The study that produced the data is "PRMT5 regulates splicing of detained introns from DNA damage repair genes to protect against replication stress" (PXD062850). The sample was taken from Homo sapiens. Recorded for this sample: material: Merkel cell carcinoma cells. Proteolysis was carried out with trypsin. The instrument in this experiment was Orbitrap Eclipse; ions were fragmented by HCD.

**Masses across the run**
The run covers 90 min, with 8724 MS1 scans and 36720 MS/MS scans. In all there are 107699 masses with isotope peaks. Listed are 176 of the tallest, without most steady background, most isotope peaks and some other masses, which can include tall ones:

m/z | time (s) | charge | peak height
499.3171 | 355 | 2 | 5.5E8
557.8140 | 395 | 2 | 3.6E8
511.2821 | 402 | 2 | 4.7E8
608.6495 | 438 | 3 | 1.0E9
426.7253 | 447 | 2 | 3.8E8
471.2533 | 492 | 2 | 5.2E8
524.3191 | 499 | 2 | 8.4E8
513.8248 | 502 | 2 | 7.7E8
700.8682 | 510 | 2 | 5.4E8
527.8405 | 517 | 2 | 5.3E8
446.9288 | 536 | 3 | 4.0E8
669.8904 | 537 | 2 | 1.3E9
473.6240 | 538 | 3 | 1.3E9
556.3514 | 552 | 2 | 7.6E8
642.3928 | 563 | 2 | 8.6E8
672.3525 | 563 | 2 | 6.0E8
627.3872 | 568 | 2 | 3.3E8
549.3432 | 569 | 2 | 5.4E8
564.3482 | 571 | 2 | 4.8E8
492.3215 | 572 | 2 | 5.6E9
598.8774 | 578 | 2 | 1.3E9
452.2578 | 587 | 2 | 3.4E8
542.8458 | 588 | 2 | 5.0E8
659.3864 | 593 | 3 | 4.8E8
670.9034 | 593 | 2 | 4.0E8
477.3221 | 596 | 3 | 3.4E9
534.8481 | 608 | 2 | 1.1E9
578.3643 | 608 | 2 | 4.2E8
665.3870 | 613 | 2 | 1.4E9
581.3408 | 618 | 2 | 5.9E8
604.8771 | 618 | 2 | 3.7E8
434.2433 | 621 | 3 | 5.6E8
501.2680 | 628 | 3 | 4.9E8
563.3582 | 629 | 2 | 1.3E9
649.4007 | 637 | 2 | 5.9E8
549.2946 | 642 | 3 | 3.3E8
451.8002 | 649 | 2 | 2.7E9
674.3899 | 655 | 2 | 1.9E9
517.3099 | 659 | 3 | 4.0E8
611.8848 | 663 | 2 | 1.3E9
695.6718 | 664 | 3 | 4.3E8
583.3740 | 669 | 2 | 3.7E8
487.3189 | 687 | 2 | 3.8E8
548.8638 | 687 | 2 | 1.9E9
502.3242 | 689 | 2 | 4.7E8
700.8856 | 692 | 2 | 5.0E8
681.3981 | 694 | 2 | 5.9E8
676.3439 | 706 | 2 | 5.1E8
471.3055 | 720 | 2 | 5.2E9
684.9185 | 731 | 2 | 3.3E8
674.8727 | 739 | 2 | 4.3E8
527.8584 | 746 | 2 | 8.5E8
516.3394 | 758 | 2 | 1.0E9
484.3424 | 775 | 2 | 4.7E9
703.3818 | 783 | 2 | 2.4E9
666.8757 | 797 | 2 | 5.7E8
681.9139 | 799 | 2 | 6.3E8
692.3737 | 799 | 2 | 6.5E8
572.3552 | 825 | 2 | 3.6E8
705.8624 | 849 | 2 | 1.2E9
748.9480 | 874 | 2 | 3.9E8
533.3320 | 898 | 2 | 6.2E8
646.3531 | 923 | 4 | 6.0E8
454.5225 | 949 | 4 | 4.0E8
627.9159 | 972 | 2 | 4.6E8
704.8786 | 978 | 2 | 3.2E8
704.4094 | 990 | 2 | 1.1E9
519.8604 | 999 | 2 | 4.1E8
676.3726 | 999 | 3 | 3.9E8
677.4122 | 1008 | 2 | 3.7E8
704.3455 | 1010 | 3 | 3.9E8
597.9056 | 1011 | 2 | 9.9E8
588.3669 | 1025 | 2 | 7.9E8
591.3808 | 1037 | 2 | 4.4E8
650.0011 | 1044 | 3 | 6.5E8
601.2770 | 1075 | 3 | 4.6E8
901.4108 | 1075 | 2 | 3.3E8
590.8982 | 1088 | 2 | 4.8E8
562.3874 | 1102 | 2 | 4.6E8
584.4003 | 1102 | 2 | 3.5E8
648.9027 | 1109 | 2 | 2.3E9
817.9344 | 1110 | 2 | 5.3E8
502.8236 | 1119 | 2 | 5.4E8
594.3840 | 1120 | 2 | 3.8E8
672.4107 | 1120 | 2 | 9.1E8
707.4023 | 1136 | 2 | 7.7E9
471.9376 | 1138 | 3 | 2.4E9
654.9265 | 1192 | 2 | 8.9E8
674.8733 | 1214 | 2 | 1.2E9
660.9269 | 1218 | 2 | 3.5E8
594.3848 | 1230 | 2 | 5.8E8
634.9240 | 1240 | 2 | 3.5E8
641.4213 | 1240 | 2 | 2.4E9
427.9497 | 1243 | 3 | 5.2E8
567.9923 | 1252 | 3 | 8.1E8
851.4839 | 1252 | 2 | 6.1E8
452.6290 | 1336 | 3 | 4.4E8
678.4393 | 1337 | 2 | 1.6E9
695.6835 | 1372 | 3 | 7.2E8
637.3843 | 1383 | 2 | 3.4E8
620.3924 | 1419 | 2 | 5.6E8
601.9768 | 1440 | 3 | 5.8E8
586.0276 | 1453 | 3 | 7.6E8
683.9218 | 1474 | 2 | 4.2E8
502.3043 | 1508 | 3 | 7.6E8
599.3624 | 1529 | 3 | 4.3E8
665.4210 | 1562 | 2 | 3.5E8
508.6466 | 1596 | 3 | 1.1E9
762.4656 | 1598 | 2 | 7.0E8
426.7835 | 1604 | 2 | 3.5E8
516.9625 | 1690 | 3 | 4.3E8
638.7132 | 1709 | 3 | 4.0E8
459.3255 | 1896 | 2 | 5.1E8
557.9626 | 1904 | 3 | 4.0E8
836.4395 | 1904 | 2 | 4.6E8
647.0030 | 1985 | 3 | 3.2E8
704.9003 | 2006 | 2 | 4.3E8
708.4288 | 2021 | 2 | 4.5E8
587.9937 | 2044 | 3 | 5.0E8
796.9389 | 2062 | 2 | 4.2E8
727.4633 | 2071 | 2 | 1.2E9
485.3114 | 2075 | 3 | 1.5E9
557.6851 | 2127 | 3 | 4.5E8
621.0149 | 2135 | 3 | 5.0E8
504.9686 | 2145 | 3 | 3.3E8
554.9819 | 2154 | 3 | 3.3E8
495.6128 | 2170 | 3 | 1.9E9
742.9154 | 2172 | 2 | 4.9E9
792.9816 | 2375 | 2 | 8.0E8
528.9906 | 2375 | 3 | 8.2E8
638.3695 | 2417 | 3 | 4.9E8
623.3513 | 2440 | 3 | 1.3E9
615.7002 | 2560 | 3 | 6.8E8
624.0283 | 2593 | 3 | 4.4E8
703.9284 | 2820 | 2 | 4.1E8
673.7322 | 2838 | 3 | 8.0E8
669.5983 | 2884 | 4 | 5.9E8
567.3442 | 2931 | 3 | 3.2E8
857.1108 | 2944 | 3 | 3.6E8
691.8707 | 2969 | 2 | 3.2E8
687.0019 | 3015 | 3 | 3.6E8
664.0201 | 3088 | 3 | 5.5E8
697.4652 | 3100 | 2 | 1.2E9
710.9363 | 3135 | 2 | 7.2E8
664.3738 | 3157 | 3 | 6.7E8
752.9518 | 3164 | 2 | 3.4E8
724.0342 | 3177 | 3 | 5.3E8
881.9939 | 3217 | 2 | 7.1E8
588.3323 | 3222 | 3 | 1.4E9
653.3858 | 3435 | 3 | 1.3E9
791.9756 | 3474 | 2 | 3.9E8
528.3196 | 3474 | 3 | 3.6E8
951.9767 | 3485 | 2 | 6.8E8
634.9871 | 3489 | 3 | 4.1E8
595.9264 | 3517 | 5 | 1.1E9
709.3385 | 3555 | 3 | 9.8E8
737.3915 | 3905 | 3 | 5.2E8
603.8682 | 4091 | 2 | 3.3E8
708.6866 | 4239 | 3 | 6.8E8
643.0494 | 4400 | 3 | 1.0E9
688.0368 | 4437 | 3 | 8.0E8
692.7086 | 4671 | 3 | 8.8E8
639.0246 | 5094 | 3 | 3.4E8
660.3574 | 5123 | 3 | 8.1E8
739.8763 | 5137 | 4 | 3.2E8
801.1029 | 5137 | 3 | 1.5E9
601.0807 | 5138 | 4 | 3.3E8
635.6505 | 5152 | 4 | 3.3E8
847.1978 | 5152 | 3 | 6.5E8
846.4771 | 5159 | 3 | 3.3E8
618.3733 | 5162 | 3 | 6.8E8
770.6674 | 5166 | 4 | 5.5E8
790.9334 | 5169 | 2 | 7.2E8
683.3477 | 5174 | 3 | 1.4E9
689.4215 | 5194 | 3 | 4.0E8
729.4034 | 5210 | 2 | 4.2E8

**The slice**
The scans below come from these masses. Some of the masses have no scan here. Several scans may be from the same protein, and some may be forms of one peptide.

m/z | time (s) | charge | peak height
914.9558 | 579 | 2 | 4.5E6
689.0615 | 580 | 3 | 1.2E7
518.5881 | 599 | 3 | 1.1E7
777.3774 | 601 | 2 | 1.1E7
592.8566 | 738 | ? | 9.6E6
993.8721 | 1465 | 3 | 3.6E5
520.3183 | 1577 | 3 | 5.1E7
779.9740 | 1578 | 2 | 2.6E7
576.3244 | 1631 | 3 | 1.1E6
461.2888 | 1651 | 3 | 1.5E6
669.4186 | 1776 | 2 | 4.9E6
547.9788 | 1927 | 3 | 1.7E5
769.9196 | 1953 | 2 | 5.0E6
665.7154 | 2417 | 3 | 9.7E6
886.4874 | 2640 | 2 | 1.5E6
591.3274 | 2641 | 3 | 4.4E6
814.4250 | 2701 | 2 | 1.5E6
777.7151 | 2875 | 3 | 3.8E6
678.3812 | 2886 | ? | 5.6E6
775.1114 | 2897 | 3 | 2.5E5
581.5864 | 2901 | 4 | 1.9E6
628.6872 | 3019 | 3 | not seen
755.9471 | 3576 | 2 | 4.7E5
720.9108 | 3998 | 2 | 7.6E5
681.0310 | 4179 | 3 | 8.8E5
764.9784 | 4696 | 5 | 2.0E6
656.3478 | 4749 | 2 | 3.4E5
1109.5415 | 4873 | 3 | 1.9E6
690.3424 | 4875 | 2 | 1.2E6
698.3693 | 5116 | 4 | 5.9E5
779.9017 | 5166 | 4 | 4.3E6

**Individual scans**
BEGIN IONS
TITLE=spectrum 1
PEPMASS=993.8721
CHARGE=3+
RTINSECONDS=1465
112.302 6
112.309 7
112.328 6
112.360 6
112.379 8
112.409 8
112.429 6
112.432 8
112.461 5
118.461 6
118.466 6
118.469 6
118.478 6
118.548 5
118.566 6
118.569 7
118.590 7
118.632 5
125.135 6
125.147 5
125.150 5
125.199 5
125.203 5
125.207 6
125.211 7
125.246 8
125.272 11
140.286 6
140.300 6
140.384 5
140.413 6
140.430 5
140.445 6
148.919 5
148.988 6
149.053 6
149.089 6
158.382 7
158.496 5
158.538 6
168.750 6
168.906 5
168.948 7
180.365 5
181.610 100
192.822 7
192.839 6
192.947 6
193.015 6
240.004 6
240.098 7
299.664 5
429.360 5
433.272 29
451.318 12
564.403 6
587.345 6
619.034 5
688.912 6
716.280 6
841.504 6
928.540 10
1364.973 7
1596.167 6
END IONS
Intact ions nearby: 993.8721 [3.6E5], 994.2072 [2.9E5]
Assignment: no reliable match

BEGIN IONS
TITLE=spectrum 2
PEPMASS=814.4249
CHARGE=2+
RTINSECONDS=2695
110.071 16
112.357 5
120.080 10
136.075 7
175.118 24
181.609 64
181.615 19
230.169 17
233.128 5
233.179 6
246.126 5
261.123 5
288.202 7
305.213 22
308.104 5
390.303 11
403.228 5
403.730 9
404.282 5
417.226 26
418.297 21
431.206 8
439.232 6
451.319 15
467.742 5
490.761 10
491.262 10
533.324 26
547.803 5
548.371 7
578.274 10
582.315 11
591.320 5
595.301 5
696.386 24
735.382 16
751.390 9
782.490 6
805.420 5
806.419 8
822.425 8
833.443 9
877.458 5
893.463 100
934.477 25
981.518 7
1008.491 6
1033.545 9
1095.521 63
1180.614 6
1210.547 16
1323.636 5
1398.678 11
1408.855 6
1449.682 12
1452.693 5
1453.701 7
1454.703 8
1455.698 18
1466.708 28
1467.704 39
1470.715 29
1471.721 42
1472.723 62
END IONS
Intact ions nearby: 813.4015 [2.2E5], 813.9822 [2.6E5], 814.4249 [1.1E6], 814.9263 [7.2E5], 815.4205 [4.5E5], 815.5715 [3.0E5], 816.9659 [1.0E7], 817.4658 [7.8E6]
Assignment: (tmtpro)-LDSDAAGVFC(cam)IR (0.99)
Identified fragments: immonium F 120.08, y1 175.12, y2 288.20, intact tag 305.21, a1 390.30, b1 418.30, y3-NH3 431.21, b2 533.32, y4-NH3 578.27, y4 595.30, b4 735.38, y6 751.39, p-H2O^2 805.42, b5 806.42, y7 822.43, b6 877.46, y8 893.46, b7 934.48, y9 1008.49, b8 1033.55, y10 1095.52, b9 1180.61, y11 1210.55

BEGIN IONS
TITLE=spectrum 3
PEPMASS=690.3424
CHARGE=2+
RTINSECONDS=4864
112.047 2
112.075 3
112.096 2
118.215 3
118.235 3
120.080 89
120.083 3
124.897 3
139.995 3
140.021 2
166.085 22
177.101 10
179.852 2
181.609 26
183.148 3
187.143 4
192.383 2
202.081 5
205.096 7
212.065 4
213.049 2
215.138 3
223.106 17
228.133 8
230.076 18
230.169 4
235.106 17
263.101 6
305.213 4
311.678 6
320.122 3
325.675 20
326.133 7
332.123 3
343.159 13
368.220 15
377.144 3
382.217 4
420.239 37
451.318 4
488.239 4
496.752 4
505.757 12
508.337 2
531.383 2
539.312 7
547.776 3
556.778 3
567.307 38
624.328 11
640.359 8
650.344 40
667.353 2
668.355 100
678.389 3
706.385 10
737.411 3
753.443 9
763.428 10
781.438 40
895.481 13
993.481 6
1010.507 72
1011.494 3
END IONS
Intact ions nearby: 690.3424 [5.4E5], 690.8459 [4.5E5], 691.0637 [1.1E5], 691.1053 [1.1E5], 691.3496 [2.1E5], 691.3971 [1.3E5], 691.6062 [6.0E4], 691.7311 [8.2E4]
Assignment: (tmtpro)-DFTLNDFGF (0.99)
Identified fragments: immonium F 120.08, y1 166.09, internal TL-CO 187.14, internal ND-CO 202.08, y2-H2O 205.10, internal TL 215.14, y2 223.11, internal LN 228.13, internal ND 230.08, internal DF-CO 235.11, internal DF 263.10, intact tag 305.21, internal DFG 320.12, internal LND 343.16, internal NDF 377.14, b1 420.24, a2 539.31, b2 567.31, a3 640.36, b3-H2O 650.34, b3 668.36, a4 753.44, b4-H2O 763.43, b4 781.44, b5 895.48, b6-NH3 993.48, b6 1010.51

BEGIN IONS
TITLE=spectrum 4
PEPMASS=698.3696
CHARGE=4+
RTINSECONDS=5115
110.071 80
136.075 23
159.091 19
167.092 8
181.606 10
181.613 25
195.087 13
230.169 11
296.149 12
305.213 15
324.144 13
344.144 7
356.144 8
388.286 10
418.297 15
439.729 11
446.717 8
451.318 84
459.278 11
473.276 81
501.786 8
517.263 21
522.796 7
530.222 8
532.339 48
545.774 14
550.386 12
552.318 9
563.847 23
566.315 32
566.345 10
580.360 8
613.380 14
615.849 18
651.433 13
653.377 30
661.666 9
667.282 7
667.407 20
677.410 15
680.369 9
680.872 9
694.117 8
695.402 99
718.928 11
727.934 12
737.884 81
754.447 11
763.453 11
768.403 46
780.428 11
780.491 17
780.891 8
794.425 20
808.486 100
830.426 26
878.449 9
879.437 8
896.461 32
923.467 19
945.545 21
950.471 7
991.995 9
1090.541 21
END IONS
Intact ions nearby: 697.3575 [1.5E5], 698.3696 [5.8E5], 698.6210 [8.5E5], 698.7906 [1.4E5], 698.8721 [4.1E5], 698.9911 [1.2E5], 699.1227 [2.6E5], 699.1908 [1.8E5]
Assignment: (tmtpro)-LNYIHWVEDLIGHQDSDK(tmtpro) (0.99)
Identified fragments: immonium H 110.07, immonium Y 136.08, immonium W 159.09, internal GH-CO 167.09, internal GH 195.09, internal HW-CO 296.15, intact tag 305.21, internal HW 324.14, internal VED 344.14, b1 418.30, y5-H2O^2 439.73, y1 451.32, b5^2 473.28, y6^2 517.26, internal WVED 530.22, b2 532.34, y7^2 545.77, b6^2 566.32, y2 566.35, b7^2 615.85, y3 653.38, y14^3 661.67, a3 667.41, b8^2 680.37, b8^2 M+1 680.87, p-NH3^4 694.12, b3 695.40, b9^2 737.88, y4 768.40, a4 780.49, y11^2 780.89, b10^2 794.43, b4 808.49, y12^2 830.43, y5-H2O 878.45, y5-NH3 879.44, y5 896.46, y13^2 923.47, b5 945.55, y14^2 992.00, y7 1090.54

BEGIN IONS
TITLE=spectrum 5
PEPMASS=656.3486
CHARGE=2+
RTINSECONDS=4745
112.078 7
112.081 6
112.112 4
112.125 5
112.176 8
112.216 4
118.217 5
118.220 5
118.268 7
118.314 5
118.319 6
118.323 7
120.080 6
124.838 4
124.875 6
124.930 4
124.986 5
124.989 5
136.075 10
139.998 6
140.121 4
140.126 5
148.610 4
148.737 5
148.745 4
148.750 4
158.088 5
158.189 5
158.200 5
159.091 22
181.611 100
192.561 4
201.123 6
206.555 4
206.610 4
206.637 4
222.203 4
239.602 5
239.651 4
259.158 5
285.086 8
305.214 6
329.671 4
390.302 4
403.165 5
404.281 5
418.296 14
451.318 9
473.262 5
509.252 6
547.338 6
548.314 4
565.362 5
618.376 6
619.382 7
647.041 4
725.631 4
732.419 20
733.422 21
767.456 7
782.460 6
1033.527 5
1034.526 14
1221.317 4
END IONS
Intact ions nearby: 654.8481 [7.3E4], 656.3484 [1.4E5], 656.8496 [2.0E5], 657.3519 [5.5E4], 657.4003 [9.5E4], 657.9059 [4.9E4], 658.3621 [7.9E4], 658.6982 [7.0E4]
Assignment: (tmtpro)-IEANWDLF (0.60) or other (0.40)
Identified fragments: immonium F 120.08, immonium W 159.09, intact tag 305.21, a1 390.30, b1 418.30, b2 547.34, b3 618.38, b4 732.42, b6 1033.53

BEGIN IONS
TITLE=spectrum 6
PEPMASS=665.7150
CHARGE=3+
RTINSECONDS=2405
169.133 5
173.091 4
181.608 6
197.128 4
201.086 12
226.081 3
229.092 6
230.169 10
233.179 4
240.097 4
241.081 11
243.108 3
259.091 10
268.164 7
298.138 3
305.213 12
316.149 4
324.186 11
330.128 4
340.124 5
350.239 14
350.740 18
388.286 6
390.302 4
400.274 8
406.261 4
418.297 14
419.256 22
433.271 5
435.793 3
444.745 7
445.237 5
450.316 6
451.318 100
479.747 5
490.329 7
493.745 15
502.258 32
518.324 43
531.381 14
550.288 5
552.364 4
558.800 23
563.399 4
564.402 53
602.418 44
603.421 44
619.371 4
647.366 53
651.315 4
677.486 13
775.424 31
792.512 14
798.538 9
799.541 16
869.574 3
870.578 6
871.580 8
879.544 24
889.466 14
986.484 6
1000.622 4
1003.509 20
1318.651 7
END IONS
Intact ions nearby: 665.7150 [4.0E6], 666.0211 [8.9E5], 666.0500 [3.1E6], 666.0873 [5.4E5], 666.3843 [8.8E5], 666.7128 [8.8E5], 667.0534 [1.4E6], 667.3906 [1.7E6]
Assignment: (tmtpro)-NVEQNNLSDLIK(tmtpro) (0.99)
Identified fragments: internal NN 229.09, internal QN 243.11, internal LSD-H2O 298.14, intact tag 305.21, internal LSD 316.15, b1 419.26, y1 451.32, a2 490.33, b2 518.32, y2 564.40, a3 619.37, b3 647.37, y3 677.49, b4 775.42, y4 792.51, y5 879.54, b5 889.47, b6-NH3 986.48, b6 1003.51, b9 1318.65

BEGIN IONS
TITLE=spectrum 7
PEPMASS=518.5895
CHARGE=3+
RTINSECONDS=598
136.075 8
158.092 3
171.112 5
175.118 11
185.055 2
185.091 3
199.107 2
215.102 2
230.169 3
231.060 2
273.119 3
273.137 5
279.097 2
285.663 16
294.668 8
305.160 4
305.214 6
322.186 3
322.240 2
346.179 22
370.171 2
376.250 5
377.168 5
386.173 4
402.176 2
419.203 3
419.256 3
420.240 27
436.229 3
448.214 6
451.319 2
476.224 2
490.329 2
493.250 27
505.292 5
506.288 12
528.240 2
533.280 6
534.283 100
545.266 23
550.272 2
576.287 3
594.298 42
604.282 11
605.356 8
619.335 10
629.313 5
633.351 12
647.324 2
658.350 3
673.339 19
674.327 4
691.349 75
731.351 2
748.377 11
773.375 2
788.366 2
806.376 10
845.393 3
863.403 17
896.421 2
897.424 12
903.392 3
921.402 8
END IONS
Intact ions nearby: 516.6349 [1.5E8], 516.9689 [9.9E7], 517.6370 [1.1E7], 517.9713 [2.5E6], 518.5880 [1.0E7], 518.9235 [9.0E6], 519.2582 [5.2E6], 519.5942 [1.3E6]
Assignment: (tmtpro)-DNVDDPTGNFR (0.99)
Identified fragments: y1-NH3 158.09, internal PT-CO 171.11, y1 175.12, internal PT 199.11, internal VD 215.10, internal DD 231.06, internal TGN 273.12, y2-NH3 305.16, intact tag 305.21, y2 322.19, y6^2 346.18, internal PTGN 370.17, y3-NH3 419.20, b1 420.24, y3 436.23, y4-NH3 476.22, y4 493.25, a2 506.29, b2 534.28, y5-H2O 576.29, y5 594.30, a3 605.36, b3 633.35, y6-H2O 673.34, y6-NH3 674.33, y6 691.35, b4-NH3 731.35, b4 748.38, y7-H2O 788.37, y7 806.38, b5-H2O 845.39, b5 863.40, y8-H2O 903.39, y8 921.40

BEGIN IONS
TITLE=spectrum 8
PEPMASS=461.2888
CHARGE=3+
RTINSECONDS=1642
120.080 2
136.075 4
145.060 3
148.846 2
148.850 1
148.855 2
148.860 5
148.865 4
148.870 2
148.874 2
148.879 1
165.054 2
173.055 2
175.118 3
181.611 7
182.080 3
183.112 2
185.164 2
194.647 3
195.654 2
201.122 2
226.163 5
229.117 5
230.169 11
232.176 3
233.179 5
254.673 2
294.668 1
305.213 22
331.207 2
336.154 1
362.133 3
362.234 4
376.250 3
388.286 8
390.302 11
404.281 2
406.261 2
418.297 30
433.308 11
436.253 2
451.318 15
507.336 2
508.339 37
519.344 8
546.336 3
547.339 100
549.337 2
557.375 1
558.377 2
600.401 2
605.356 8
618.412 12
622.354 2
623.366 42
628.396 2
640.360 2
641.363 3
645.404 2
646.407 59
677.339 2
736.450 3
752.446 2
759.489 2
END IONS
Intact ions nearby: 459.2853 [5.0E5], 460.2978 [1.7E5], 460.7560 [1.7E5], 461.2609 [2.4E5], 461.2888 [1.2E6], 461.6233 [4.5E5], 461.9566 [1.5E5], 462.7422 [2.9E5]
Assignment: (tmtpro)-IEVIDGK(tmtpro) (0.65) or (tmtpro)-LEVLDGK(tmtpro) (0.30)
These differ only by I and L, which have the same mass.
Identified fragments for the first candidate: internal DG-CO 145.06, internal DG 173.06, internal EV-CO 201.12, y1^2 226.16, internal EV 229.12, y2^2 254.67, intact tag 305.21, a1 390.30, b1 418.30, y1-H2O 433.31, y1 451.32, y2 508.34, a2 519.34, b2 547.34, y3-H2O 605.36, a3 618.41, y3 623.37, b3-H2O 628.40, b3 646.41, y4 736.45, b4 759.49

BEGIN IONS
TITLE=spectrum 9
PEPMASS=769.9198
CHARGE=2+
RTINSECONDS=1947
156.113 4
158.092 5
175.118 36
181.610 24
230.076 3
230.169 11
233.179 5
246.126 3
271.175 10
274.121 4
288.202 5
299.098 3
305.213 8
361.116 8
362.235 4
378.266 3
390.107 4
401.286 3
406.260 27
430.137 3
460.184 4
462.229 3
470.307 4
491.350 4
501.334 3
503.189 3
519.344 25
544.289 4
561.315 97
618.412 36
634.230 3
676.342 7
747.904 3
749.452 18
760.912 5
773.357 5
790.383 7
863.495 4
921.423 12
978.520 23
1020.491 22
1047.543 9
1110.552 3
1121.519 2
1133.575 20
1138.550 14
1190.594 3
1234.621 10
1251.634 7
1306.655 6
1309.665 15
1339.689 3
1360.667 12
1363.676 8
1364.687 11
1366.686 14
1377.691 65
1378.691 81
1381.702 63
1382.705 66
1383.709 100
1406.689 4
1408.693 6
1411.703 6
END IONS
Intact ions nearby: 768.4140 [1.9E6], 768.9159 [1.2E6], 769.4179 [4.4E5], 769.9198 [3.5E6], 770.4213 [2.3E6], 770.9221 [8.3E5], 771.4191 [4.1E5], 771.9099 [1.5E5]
Assignment: (tmtpro)-TIVMNDC(cam)IIR (0.99)
Identified fragments: y1-NH3 158.09, y1 175.12, internal ND 230.08, internal C(cam)I-CO 246.13, y2-NH3 271.18, internal C(cam)I 274.12, y2 288.20, intact tag 305.21, internal MND 361.12, a1 378.27, internal NDC(cam) 390.11, y3 401.29, b1 406.26, internal VMND 460.18, a2 491.35, b2-H2O 501.33, internal NDC(cam)I 503.19, b2 519.34, y4-NH3 544.29, y4 561.32, b3 618.41, y5 676.34, b4 749.45, p-H2O^2 760.91, y6-NH3 773.36, y6 790.38, b5 863.50, y7 921.42, b6 978.52, y8 1020.49, a7 1110.55, b7-NH3 1121.52, y9 1133.58, b7 1138.55, b8 1251.63

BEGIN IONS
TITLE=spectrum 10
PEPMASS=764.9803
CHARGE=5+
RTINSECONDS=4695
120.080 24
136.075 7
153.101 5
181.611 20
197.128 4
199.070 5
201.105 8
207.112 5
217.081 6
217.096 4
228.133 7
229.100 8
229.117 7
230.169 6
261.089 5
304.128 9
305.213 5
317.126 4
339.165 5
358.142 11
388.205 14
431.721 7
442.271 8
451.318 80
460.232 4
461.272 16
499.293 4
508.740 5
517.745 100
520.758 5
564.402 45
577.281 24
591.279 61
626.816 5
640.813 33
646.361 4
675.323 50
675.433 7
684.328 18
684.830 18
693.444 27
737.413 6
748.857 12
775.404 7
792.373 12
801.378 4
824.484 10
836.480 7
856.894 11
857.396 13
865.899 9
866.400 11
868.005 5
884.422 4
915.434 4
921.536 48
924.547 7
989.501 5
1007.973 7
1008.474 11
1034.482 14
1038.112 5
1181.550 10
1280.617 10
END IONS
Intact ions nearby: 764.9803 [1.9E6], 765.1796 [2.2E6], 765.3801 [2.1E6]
Assignment: (tmtpro)-HGFESGDFVSFSEVQGMVELNGNQPMEIK(tmtpro) (0.99)
Identified fragments: immonium F 120.08, internal ES-H2O 199.07, internal PM-CO 201.11, internal ES 217.08, internal VQ 228.13, internal PM 229.10, internal EV 229.12, internal ME 261.09, intact tag 305.21, internal QGM 317.13, internal PME 358.14, b4^2 388.21, b5^2 431.72, b1 442.27, y1 451.32, b6^2 460.23, y5^2 461.27, b2 499.29, b7-H2O^2 508.74, b7^2 517.75, y2 564.40, b8^2 591.28, b9^2 640.81, b3 646.36, b10-H2O^2 675.32, y3-H2O 675.43, b10^2 684.33, b10^2 M+1 684.83, y3 693.44, b11-H2O^2 748.86, b4 775.40, b12-H2O^2 792.37, b12^2 801.38, y4 824.48, b13-H2O^2 856.89, b13-H2O^2 M+1 857.40, b13^2 865.90, b13^2 M+1 866.40, b14^2 915.43, y5 921.54, b16^2 1007.97, b16^2 M+1 1008.47, b7 1034.48, b8 1181.55, b9 1280.62

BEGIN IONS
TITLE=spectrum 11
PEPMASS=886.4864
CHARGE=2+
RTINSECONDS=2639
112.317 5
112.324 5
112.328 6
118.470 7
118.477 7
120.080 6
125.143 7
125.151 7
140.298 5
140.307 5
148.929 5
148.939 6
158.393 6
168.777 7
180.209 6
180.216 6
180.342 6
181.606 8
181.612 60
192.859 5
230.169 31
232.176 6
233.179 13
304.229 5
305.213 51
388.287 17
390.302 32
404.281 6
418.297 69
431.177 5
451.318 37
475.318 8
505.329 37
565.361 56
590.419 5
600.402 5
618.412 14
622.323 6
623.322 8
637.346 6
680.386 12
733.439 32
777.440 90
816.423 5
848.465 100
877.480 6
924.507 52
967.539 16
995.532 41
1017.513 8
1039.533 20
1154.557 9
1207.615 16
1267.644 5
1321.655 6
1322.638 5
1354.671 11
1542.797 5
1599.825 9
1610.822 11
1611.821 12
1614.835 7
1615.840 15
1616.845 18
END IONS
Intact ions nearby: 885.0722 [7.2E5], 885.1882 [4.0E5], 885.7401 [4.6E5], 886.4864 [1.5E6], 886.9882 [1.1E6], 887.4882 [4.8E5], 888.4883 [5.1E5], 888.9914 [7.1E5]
Assignment: (tmtpro)-LSLDDFPDNK(tmtpro) (0.99)
Identified fragments: immonium F 120.08, intact tag 305.21, a1 390.30, b1 418.30, internal SLDD 431.18, y1 451.32, b2 505.33, y2 565.36, a3 590.42, b3-H2O 600.40, b3 618.41, y3 680.39, b4 733.44, y4 777.44, b5 848.47, p-H2O^2 877.48, y5 924.51, a6 967.54, b6 995.53, y6 1039.53, y7 1154.56, b8 1207.62, y8 1267.64, b9 1321.66, y9 1354.67

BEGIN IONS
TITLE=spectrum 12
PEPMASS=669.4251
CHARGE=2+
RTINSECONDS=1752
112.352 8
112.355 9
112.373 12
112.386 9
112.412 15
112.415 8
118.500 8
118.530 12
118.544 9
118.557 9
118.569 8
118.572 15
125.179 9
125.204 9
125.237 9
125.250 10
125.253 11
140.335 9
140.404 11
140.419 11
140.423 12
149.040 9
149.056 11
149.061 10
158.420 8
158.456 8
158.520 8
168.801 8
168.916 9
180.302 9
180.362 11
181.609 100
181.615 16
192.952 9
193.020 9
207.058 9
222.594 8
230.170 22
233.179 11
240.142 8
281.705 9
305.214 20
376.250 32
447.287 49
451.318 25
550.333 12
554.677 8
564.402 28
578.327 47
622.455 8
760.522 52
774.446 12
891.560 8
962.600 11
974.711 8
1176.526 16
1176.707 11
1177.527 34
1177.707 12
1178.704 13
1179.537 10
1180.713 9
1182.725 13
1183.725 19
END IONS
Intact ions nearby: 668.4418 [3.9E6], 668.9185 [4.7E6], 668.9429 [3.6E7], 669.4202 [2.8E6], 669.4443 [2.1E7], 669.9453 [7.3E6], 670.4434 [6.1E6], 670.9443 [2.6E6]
Assignment: (tmtpro)-AAMPVLK(tmtpro) (0.95)
Identified fragments: intact tag 305.21, b1 376.25, b2 447.29, y1 451.32, a3 550.33, y2 564.40, b3 578.33, y4 760.52, b5 774.45, y5 891.56, y6 962.60

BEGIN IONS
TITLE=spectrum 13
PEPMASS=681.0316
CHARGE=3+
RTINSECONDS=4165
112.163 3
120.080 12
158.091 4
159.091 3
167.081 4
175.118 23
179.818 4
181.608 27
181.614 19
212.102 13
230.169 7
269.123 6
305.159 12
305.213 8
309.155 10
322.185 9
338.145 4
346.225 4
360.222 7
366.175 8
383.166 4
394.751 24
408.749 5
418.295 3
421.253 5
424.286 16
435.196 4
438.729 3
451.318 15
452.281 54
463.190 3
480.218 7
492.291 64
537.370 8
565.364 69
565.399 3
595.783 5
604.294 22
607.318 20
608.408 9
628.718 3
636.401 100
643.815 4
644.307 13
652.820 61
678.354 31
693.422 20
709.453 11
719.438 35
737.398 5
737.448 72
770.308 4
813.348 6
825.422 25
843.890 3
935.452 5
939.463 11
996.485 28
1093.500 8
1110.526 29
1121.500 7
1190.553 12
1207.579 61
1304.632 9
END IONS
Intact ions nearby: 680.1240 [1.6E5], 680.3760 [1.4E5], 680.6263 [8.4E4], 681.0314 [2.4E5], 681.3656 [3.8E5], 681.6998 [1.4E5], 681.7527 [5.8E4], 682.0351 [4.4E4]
Assignment: (tmtpro)-FLATPPNGNFADAVFR (0.99)
Identified fragments: immonium F 120.08, y1-NH3 158.09, y1 175.12, internal PN 212.10, internal PNG 269.12, y2-NH3 305.16, intact tag 305.21, internal PPN 309.16, y2 322.19, internal PPNG 366.18, internal PNGN 383.17, y3 421.25, a1 424.29, b1 452.28, internal PPNGN 480.22, y4 492.29, a2 537.37, b2 565.36, y11-NH3^2 595.78, y11^2 604.29, y5 607.32, a3 608.41, b3 636.40, y12-H2O^2 643.82, y12-NH3^2 644.31, y12^2 652.82, y6 678.35, a4 709.45, b4-H2O 719.44, b4 737.45, y7 825.42, y8 939.46, y9 996.49, y10-NH3 1093.50, y10 1110.53, y11-NH3 1190.55, y11 1207.58, y12 1304.63

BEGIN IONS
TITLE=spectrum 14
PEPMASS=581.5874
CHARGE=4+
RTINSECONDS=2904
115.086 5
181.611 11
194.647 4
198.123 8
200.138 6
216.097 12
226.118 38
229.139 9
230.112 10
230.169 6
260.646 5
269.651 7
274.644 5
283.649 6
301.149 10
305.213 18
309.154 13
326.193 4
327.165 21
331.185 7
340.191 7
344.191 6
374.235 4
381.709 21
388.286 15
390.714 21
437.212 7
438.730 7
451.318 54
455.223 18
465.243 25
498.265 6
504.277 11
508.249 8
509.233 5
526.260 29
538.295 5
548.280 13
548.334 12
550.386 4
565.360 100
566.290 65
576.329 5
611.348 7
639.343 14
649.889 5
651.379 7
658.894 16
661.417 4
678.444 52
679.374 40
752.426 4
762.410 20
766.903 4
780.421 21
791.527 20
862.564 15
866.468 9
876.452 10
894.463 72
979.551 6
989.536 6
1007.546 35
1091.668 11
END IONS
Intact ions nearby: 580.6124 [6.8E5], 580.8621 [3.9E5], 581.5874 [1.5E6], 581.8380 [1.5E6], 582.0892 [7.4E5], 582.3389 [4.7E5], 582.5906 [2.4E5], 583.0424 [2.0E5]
Assignment: (tmtpro)-C(cam)TLTNIPQTQALLNK(tmtpro) (0.99)
Identified fragments: internal PQ-CO 198.12, internal TN 216.10, internal PQ 226.12, internal QT 230.11, internal TQA 301.15, intact tag 305.21, internal PQT-H2O 309.15, internal PQT 327.17, y1 451.32, internal PQTQ 455.22, b1 465.24, internal PQTQA 526.26, a2 538.30, b2-H2O 548.28, y2-NH3 548.33, y2 565.36, b2 566.29, internal PQTQAL 639.34, y9-H2O^2 649.89, a3 651.38, y9^2 658.89, y3-NH3 661.42, y3 678.44, b3 679.37, a4 752.43, b4-H2O 762.41, b4 780.42, y4 791.53, y5 862.56, a5 866.47, b5-H2O 876.45, b5 894.46, a6 979.55, b6-H2O 989.54, b6 1007.55, y7 1091.67

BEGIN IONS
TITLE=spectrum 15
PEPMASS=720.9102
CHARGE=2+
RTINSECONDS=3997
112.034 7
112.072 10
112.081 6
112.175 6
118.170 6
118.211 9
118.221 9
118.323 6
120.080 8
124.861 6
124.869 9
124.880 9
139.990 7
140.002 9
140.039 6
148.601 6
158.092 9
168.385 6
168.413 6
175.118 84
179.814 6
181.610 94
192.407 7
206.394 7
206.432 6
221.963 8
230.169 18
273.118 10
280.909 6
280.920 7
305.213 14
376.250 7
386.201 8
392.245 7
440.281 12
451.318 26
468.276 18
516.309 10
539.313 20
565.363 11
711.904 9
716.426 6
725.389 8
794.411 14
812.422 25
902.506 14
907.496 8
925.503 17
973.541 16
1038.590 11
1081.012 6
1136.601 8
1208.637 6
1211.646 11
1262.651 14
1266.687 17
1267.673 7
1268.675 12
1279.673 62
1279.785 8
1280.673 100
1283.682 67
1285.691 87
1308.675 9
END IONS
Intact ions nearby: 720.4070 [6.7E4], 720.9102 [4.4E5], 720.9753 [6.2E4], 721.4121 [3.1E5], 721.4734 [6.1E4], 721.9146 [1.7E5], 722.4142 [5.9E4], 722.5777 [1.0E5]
Assignment: (tmtpro)-YAWSILLDR (0.99)
Identified fragments: y1-NH3 158.09, y1 175.12, y2-NH3 273.12, intact tag 305.21, y3-NH3 386.20, a1 440.28, b1 468.28, y4 516.31, b2 539.31, p-H2O^2 711.90, y6 716.43, b3 725.39, b4-H2O 794.41, b4 812.42, y7 902.51, b5-H2O 907.50, b5 925.50, y8 973.54, b6 1038.59

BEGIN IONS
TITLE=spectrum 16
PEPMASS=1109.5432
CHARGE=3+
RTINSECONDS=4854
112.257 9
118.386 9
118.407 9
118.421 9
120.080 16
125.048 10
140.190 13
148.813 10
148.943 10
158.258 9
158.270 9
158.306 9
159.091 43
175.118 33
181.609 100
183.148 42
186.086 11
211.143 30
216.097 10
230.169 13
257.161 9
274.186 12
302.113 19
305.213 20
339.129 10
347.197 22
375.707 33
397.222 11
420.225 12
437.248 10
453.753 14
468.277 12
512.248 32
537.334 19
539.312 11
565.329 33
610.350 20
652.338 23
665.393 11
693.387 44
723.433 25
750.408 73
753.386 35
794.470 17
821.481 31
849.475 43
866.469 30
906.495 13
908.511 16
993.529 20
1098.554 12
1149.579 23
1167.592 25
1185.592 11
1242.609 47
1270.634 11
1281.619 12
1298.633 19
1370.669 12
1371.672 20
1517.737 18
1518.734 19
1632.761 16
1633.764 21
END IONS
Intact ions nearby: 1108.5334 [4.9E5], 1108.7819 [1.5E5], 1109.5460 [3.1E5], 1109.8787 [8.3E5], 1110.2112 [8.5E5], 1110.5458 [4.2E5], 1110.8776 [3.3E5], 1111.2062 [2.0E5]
Assignment: (tmtpro)-PYQGVGSSSMPLWDFQGSTMLTSQYVR (0.98)
Identified fragments: immonium F 120.08, immonium W 159.09, y1 175.12, internal PL-CO 183.15, internal QG 186.09, internal PL 211.14, internal SQ 216.10, y2-NH3 257.16, y2 274.19, internal WD 302.11, intact tag 305.21, internal PLW 397.22, y3-NH3 420.23, y3 437.25, internal PLWD 512.25, a2 537.33, b2 565.33, y5 652.34, a3 665.39, b3 693.39, b4 750.41, y6 753.39, a5 821.48, b5 849.48, y7 866.47, b6 906.50, b7 993.53, y9 1098.55, b9-H2O 1149.58, b9 1167.59, y10 1185.59, y11 1242.61, a10 1270.63, b10 1298.63, y12 1370.67, y12 M+1 1371.67, y13 1517.74, y13 M+1 1518.73, y14 1632.76, y14 M+1 1633.76

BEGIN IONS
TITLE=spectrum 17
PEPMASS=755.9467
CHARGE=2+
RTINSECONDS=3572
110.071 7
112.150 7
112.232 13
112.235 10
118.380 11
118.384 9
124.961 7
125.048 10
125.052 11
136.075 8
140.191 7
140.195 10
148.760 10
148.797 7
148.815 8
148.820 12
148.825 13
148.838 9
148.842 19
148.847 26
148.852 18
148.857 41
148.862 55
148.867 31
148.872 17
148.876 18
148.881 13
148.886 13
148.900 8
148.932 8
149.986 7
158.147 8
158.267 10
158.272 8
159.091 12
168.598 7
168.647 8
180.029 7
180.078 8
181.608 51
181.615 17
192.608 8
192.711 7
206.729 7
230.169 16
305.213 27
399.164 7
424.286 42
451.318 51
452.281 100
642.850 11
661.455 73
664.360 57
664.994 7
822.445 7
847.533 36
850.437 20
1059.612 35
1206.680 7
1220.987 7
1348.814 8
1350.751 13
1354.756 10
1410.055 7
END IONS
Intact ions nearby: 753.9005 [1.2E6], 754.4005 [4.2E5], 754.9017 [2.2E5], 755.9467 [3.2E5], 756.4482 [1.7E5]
Assignment: (tmtpro)-FPDWPIK(tmtpro) (0.80) or other (0.20)
Identified fragments: immonium W 159.09, intact tag 305.21, internal PDW 399.16, a1 424.29, y1 451.32, b1 452.28, y3 661.46, b3 664.36, a4 822.45, y4 847.53, b4 850.44, y6 1059.61

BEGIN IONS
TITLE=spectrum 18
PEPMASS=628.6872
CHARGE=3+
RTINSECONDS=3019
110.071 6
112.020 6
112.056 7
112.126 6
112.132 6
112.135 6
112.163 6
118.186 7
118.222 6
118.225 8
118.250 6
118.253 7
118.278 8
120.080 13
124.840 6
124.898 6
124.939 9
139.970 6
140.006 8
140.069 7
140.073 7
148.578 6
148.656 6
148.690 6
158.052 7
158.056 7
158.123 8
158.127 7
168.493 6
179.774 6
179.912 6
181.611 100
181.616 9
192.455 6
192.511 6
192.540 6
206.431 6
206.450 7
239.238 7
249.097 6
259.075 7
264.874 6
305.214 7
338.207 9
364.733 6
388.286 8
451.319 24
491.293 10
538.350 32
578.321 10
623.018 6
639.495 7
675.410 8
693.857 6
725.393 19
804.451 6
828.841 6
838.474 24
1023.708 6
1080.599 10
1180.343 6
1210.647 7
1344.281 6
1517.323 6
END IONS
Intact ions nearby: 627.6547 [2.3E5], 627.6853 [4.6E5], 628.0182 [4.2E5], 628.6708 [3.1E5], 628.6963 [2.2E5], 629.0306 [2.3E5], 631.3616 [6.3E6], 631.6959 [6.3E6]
Assignment: (tmtpro)-WSFLLEEHSK(tmtpro) (0.99)
Identified fragments: immonium H 110.07, immonium F 120.08, intact tag 305.21, y3^2 338.21, y1 451.32, b1 491.29, y2 538.35, b2 578.32, y3 675.41, b3 725.39, y4 804.45, b4 838.47, b6 1080.60

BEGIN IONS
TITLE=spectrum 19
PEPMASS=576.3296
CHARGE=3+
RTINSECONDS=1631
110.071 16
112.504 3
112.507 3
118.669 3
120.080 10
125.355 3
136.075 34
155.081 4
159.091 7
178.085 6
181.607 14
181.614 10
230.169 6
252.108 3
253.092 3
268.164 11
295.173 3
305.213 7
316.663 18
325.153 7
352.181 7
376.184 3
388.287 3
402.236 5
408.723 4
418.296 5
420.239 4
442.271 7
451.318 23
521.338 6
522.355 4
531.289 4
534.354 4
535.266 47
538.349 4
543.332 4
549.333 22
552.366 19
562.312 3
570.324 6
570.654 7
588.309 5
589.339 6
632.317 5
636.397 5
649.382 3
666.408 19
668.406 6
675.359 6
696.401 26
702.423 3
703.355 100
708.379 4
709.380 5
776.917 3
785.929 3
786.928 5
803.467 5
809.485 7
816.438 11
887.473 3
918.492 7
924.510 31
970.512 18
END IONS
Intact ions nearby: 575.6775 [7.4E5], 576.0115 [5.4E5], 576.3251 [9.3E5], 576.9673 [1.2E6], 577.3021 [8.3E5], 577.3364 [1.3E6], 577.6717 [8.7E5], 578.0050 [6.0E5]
Assignment: (tmtpro)-PFFIDHNTK(tmtpro) (0.99)
Identified fragments: immonium H 110.07, immonium F 120.08, intact tag 305.21, internal FID 376.18, y4^2 402.24, y1 451.32, a2 521.34, b6^2 531.29, y2-H2O 534.35, b2 549.33, y2 552.37, p-H2O^3 570.32, p-NH3^3 570.65, b7^2 588.31, y3-NH3 649.38, y3 666.41, a3 668.41, b3 696.40, y4 803.47, b4 809.49, y5 918.49, b5 924.51

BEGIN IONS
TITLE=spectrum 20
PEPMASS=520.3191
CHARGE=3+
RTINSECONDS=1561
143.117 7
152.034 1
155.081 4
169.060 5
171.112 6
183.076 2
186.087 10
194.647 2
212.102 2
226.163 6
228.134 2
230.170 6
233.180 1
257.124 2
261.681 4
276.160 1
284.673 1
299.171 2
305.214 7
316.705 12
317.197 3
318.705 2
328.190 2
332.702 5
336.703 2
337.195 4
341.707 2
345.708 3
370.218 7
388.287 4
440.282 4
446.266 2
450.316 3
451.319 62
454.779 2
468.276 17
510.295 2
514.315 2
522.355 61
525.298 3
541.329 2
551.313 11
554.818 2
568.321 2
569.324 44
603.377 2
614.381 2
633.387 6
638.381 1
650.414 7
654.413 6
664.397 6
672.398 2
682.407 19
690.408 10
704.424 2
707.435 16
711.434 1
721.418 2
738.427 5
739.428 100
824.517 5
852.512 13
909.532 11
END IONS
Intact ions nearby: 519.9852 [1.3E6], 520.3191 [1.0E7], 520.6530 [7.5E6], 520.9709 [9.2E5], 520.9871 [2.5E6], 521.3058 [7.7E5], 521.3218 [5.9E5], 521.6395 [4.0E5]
Assignment: (tmtpro)-YTIGLGQAK(tmtpro) (0.99)
Identified fragments: internal IG-CO 143.12, internal IG 171.11, internal GQ 186.09, y1^2 226.16, internal GLG 228.13, internal GQA 257.12, y2^2 261.68, internal LGQ 299.17, intact tag 305.21, y3-NH3^2 317.20, y4-NH3^2 345.71, a1 440.28, y1 451.32, b1 468.28, p-H2O^3 514.32, y2 522.36, a2 541.33, b2-H2O 551.31, b2 569.32, y3-NH3 633.39, y3 650.41, a3 654.41, b3-H2O 664.40, b3 682.41, y4-NH3 690.41, y4 707.44, a4 711.43, b4-H2O 721.42, b4 739.43, a5 824.52, b5 852.51, b6 909.53

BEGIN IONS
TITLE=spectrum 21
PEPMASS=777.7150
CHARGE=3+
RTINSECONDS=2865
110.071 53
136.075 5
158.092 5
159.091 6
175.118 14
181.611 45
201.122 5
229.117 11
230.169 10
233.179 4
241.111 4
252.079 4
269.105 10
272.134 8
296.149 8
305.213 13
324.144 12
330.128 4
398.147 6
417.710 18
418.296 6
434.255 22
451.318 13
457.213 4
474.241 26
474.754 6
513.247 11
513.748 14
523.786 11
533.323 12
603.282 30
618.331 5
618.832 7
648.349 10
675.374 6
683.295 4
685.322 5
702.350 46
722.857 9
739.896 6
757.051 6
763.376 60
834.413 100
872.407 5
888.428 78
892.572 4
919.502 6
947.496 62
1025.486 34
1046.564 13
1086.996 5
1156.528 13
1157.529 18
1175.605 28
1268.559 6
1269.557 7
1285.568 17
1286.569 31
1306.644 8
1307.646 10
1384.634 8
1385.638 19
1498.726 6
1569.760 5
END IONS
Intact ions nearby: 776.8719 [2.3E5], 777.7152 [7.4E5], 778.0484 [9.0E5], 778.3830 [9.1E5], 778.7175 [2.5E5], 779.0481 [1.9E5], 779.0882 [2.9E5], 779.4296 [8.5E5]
Assignment: (tmtpro)-EVDDALVEMHWVEGQNR (0.99)
Identified fragments: immonium H 110.07, y1-NH3 158.09, immonium W 159.09, y1 175.12, internal VE-CO 201.12, internal VE 229.12, internal MH-CO 241.11, internal MH 269.11, y2-NH3 272.13, internal HW-CO 296.15, intact tag 305.21, internal HW 324.14, internal VDD 330.13, internal EMH 398.15, b1 434.26, y4-NH3 457.21, y4 474.24, y8^2 513.25, b2 533.32, y5 603.28, b3 648.35, y6-NH3 685.32, y6 702.35, b4 763.38, b5 834.41, y7 888.43, a6 919.50, b6 947.50, y8 1025.49, b7 1046.56, y9 1156.53, y9 M+1 1157.53, b8 1175.61, y10 1285.57, b9 1306.64, b9 M+1 1307.65, y11 1384.63

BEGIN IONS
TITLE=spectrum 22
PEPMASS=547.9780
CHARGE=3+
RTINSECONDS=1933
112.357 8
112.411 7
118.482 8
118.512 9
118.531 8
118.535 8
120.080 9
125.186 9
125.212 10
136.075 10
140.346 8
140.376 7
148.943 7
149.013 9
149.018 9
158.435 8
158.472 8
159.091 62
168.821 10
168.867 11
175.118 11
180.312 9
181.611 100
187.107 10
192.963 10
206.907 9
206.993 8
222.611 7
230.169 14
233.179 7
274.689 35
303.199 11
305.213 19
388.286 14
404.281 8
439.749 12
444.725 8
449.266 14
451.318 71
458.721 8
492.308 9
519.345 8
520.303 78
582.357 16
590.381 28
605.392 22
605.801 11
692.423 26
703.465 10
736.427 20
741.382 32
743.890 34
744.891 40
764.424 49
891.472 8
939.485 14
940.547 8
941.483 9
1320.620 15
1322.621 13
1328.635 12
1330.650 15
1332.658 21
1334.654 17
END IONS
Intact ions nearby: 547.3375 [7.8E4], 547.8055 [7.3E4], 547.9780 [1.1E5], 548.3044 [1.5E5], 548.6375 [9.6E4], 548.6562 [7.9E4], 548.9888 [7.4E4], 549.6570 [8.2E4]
Assignment: (tmtpro)-SGAPFWSGPK(tmtpro) (0.99)
Identified fragments: immonium F 120.08, immonium W 159.09, y2^2 274.69, y3^2 303.20, intact tag 305.21, b2 449.27, y1 451.32, a3 492.31, b3 520.30, y3 605.39, y4 692.42, a5 736.43, b5 764.42

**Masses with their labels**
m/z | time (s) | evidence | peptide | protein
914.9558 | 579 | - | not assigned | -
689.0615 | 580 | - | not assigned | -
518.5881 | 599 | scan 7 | (tmtpro)-DNVDDPTGNFR | LMAN2
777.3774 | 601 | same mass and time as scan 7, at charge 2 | (tmtpro)-DNVDDPTGNFR | LMAN2
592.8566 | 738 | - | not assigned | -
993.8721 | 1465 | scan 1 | not assigned | -
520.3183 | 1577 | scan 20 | (tmtpro)-YTIGLGQAK(tmtpro) | HMGCS1
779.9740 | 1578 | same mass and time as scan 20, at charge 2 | (tmtpro)-YTIGLGQAK(tmtpro) | HMGCS1
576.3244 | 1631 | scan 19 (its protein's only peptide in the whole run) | (tmtpro)-PFFIDHNTK(tmtpro) | NEDD4 (or a close relative) (rests on one peptide)
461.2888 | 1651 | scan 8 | (tmtpro)-IEVIDGK(tmtpro) (I or L uncertain) | GTF2E2 (or a close relative)
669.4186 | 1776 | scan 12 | (tmtpro)-AAMPVLK(tmtpro) | SMARCAL1
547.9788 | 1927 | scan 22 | (tmtpro)-SGAPFWSGPK(tmtpro) | UBA1
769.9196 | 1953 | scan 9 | (tmtpro)-TIVMNDC(cam)IIR | DCTN5
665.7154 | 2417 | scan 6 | (tmtpro)-NVEQNNLSDLIK(tmtpro) | METTL16
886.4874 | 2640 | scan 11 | (tmtpro)-LSLDDFPDNK(tmtpro) | TANC1
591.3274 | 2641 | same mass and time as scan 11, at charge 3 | (tmtpro)-LSLDDFPDNK(tmtpro) | TANC1
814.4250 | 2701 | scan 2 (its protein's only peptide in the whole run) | (tmtpro)-LDSDAAGVFC(cam)IR | POLR1F (rests on one peptide)
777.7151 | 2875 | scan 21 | (tmtpro)-EVDDALVEMHWVEGQNR | METTL16
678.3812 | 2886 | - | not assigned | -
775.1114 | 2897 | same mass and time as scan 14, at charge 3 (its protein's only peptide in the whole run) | (tmtpro)-C(cam)TLTNIPQTQALLNK(tmtpro) | SEC24B (rests on one peptide)
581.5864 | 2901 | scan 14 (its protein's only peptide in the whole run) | (tmtpro)-C(cam)TLTNIPQTQALLNK(tmtpro) | SEC24B (rests on one peptide)
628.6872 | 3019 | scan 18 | (tmtpro)-WSFLLEEHSK(tmtpro) | SMARCAL1
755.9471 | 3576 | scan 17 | (tmtpro)-FPDWPIK(tmtpro) (uncertain) | DNAJC13, if the peptide is right
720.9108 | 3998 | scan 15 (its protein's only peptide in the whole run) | (tmtpro)-YAWSILLDR | DPP8 (rests on one peptide)
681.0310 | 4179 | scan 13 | (tmtpro)-FLATPPNGNFADAVFR | DNAJC13
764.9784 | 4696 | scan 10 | (tmtpro)-HGFESGDFVSFSEVQGMVELNGNQPMEIK(tmtpro) | UBA1
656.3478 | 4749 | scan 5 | (tmtpro)-IEANWDLF (uncertain) | DNAJC13, if the peptide is right
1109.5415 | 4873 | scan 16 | (tmtpro)-PYQGVGSSSMPLWDFQGSTMLTSQYVR | LMAN2
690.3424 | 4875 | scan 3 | (tmtpro)-DFTLNDFGF | HMGCS1
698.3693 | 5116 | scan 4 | (tmtpro)-LNYIHWVEDLIGHQDSDK(tmtpro) | METTL16
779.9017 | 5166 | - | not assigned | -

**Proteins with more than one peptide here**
- Scans 3 and 20: 2 peptides of Hydroxymethylglutaryl-CoA synthase, cytoplasmic (HMGCS1, Q01581). These scans cover residues 47-55 and 252-260 of its 520 residues.
- Scans 4, 6 and 21: 3 peptides of RNA N(6)-adenosine-methyltransferase METTL16 (METTL16, Q86W50). These scans cover residues 83-100, 145-156 and 525-541 of its 562 residues.
- Scans 7 and 16: 2 peptides of Vesicular integral-membrane protein VIP36 (LMAN2, Q12907). These scans cover residues 63-89 and 304-314 of its 356 residues.
- Scans 10 and 22: 2 peptides of Ubiquitin-like modifier-activating enzyme 1 (UBA1, P22314). These scans cover residues 240-268 and 737-746 of its 1058 residues.
- Scans 12 and 18: 2 peptides of SWI/SNF-related matrix-associated actin-dependent regulator of chromatin subfamily A-like protein 1 (SMARCAL1, Q9NZC9). These scans cover residues 372-381 and 564-570 of its 954 residues.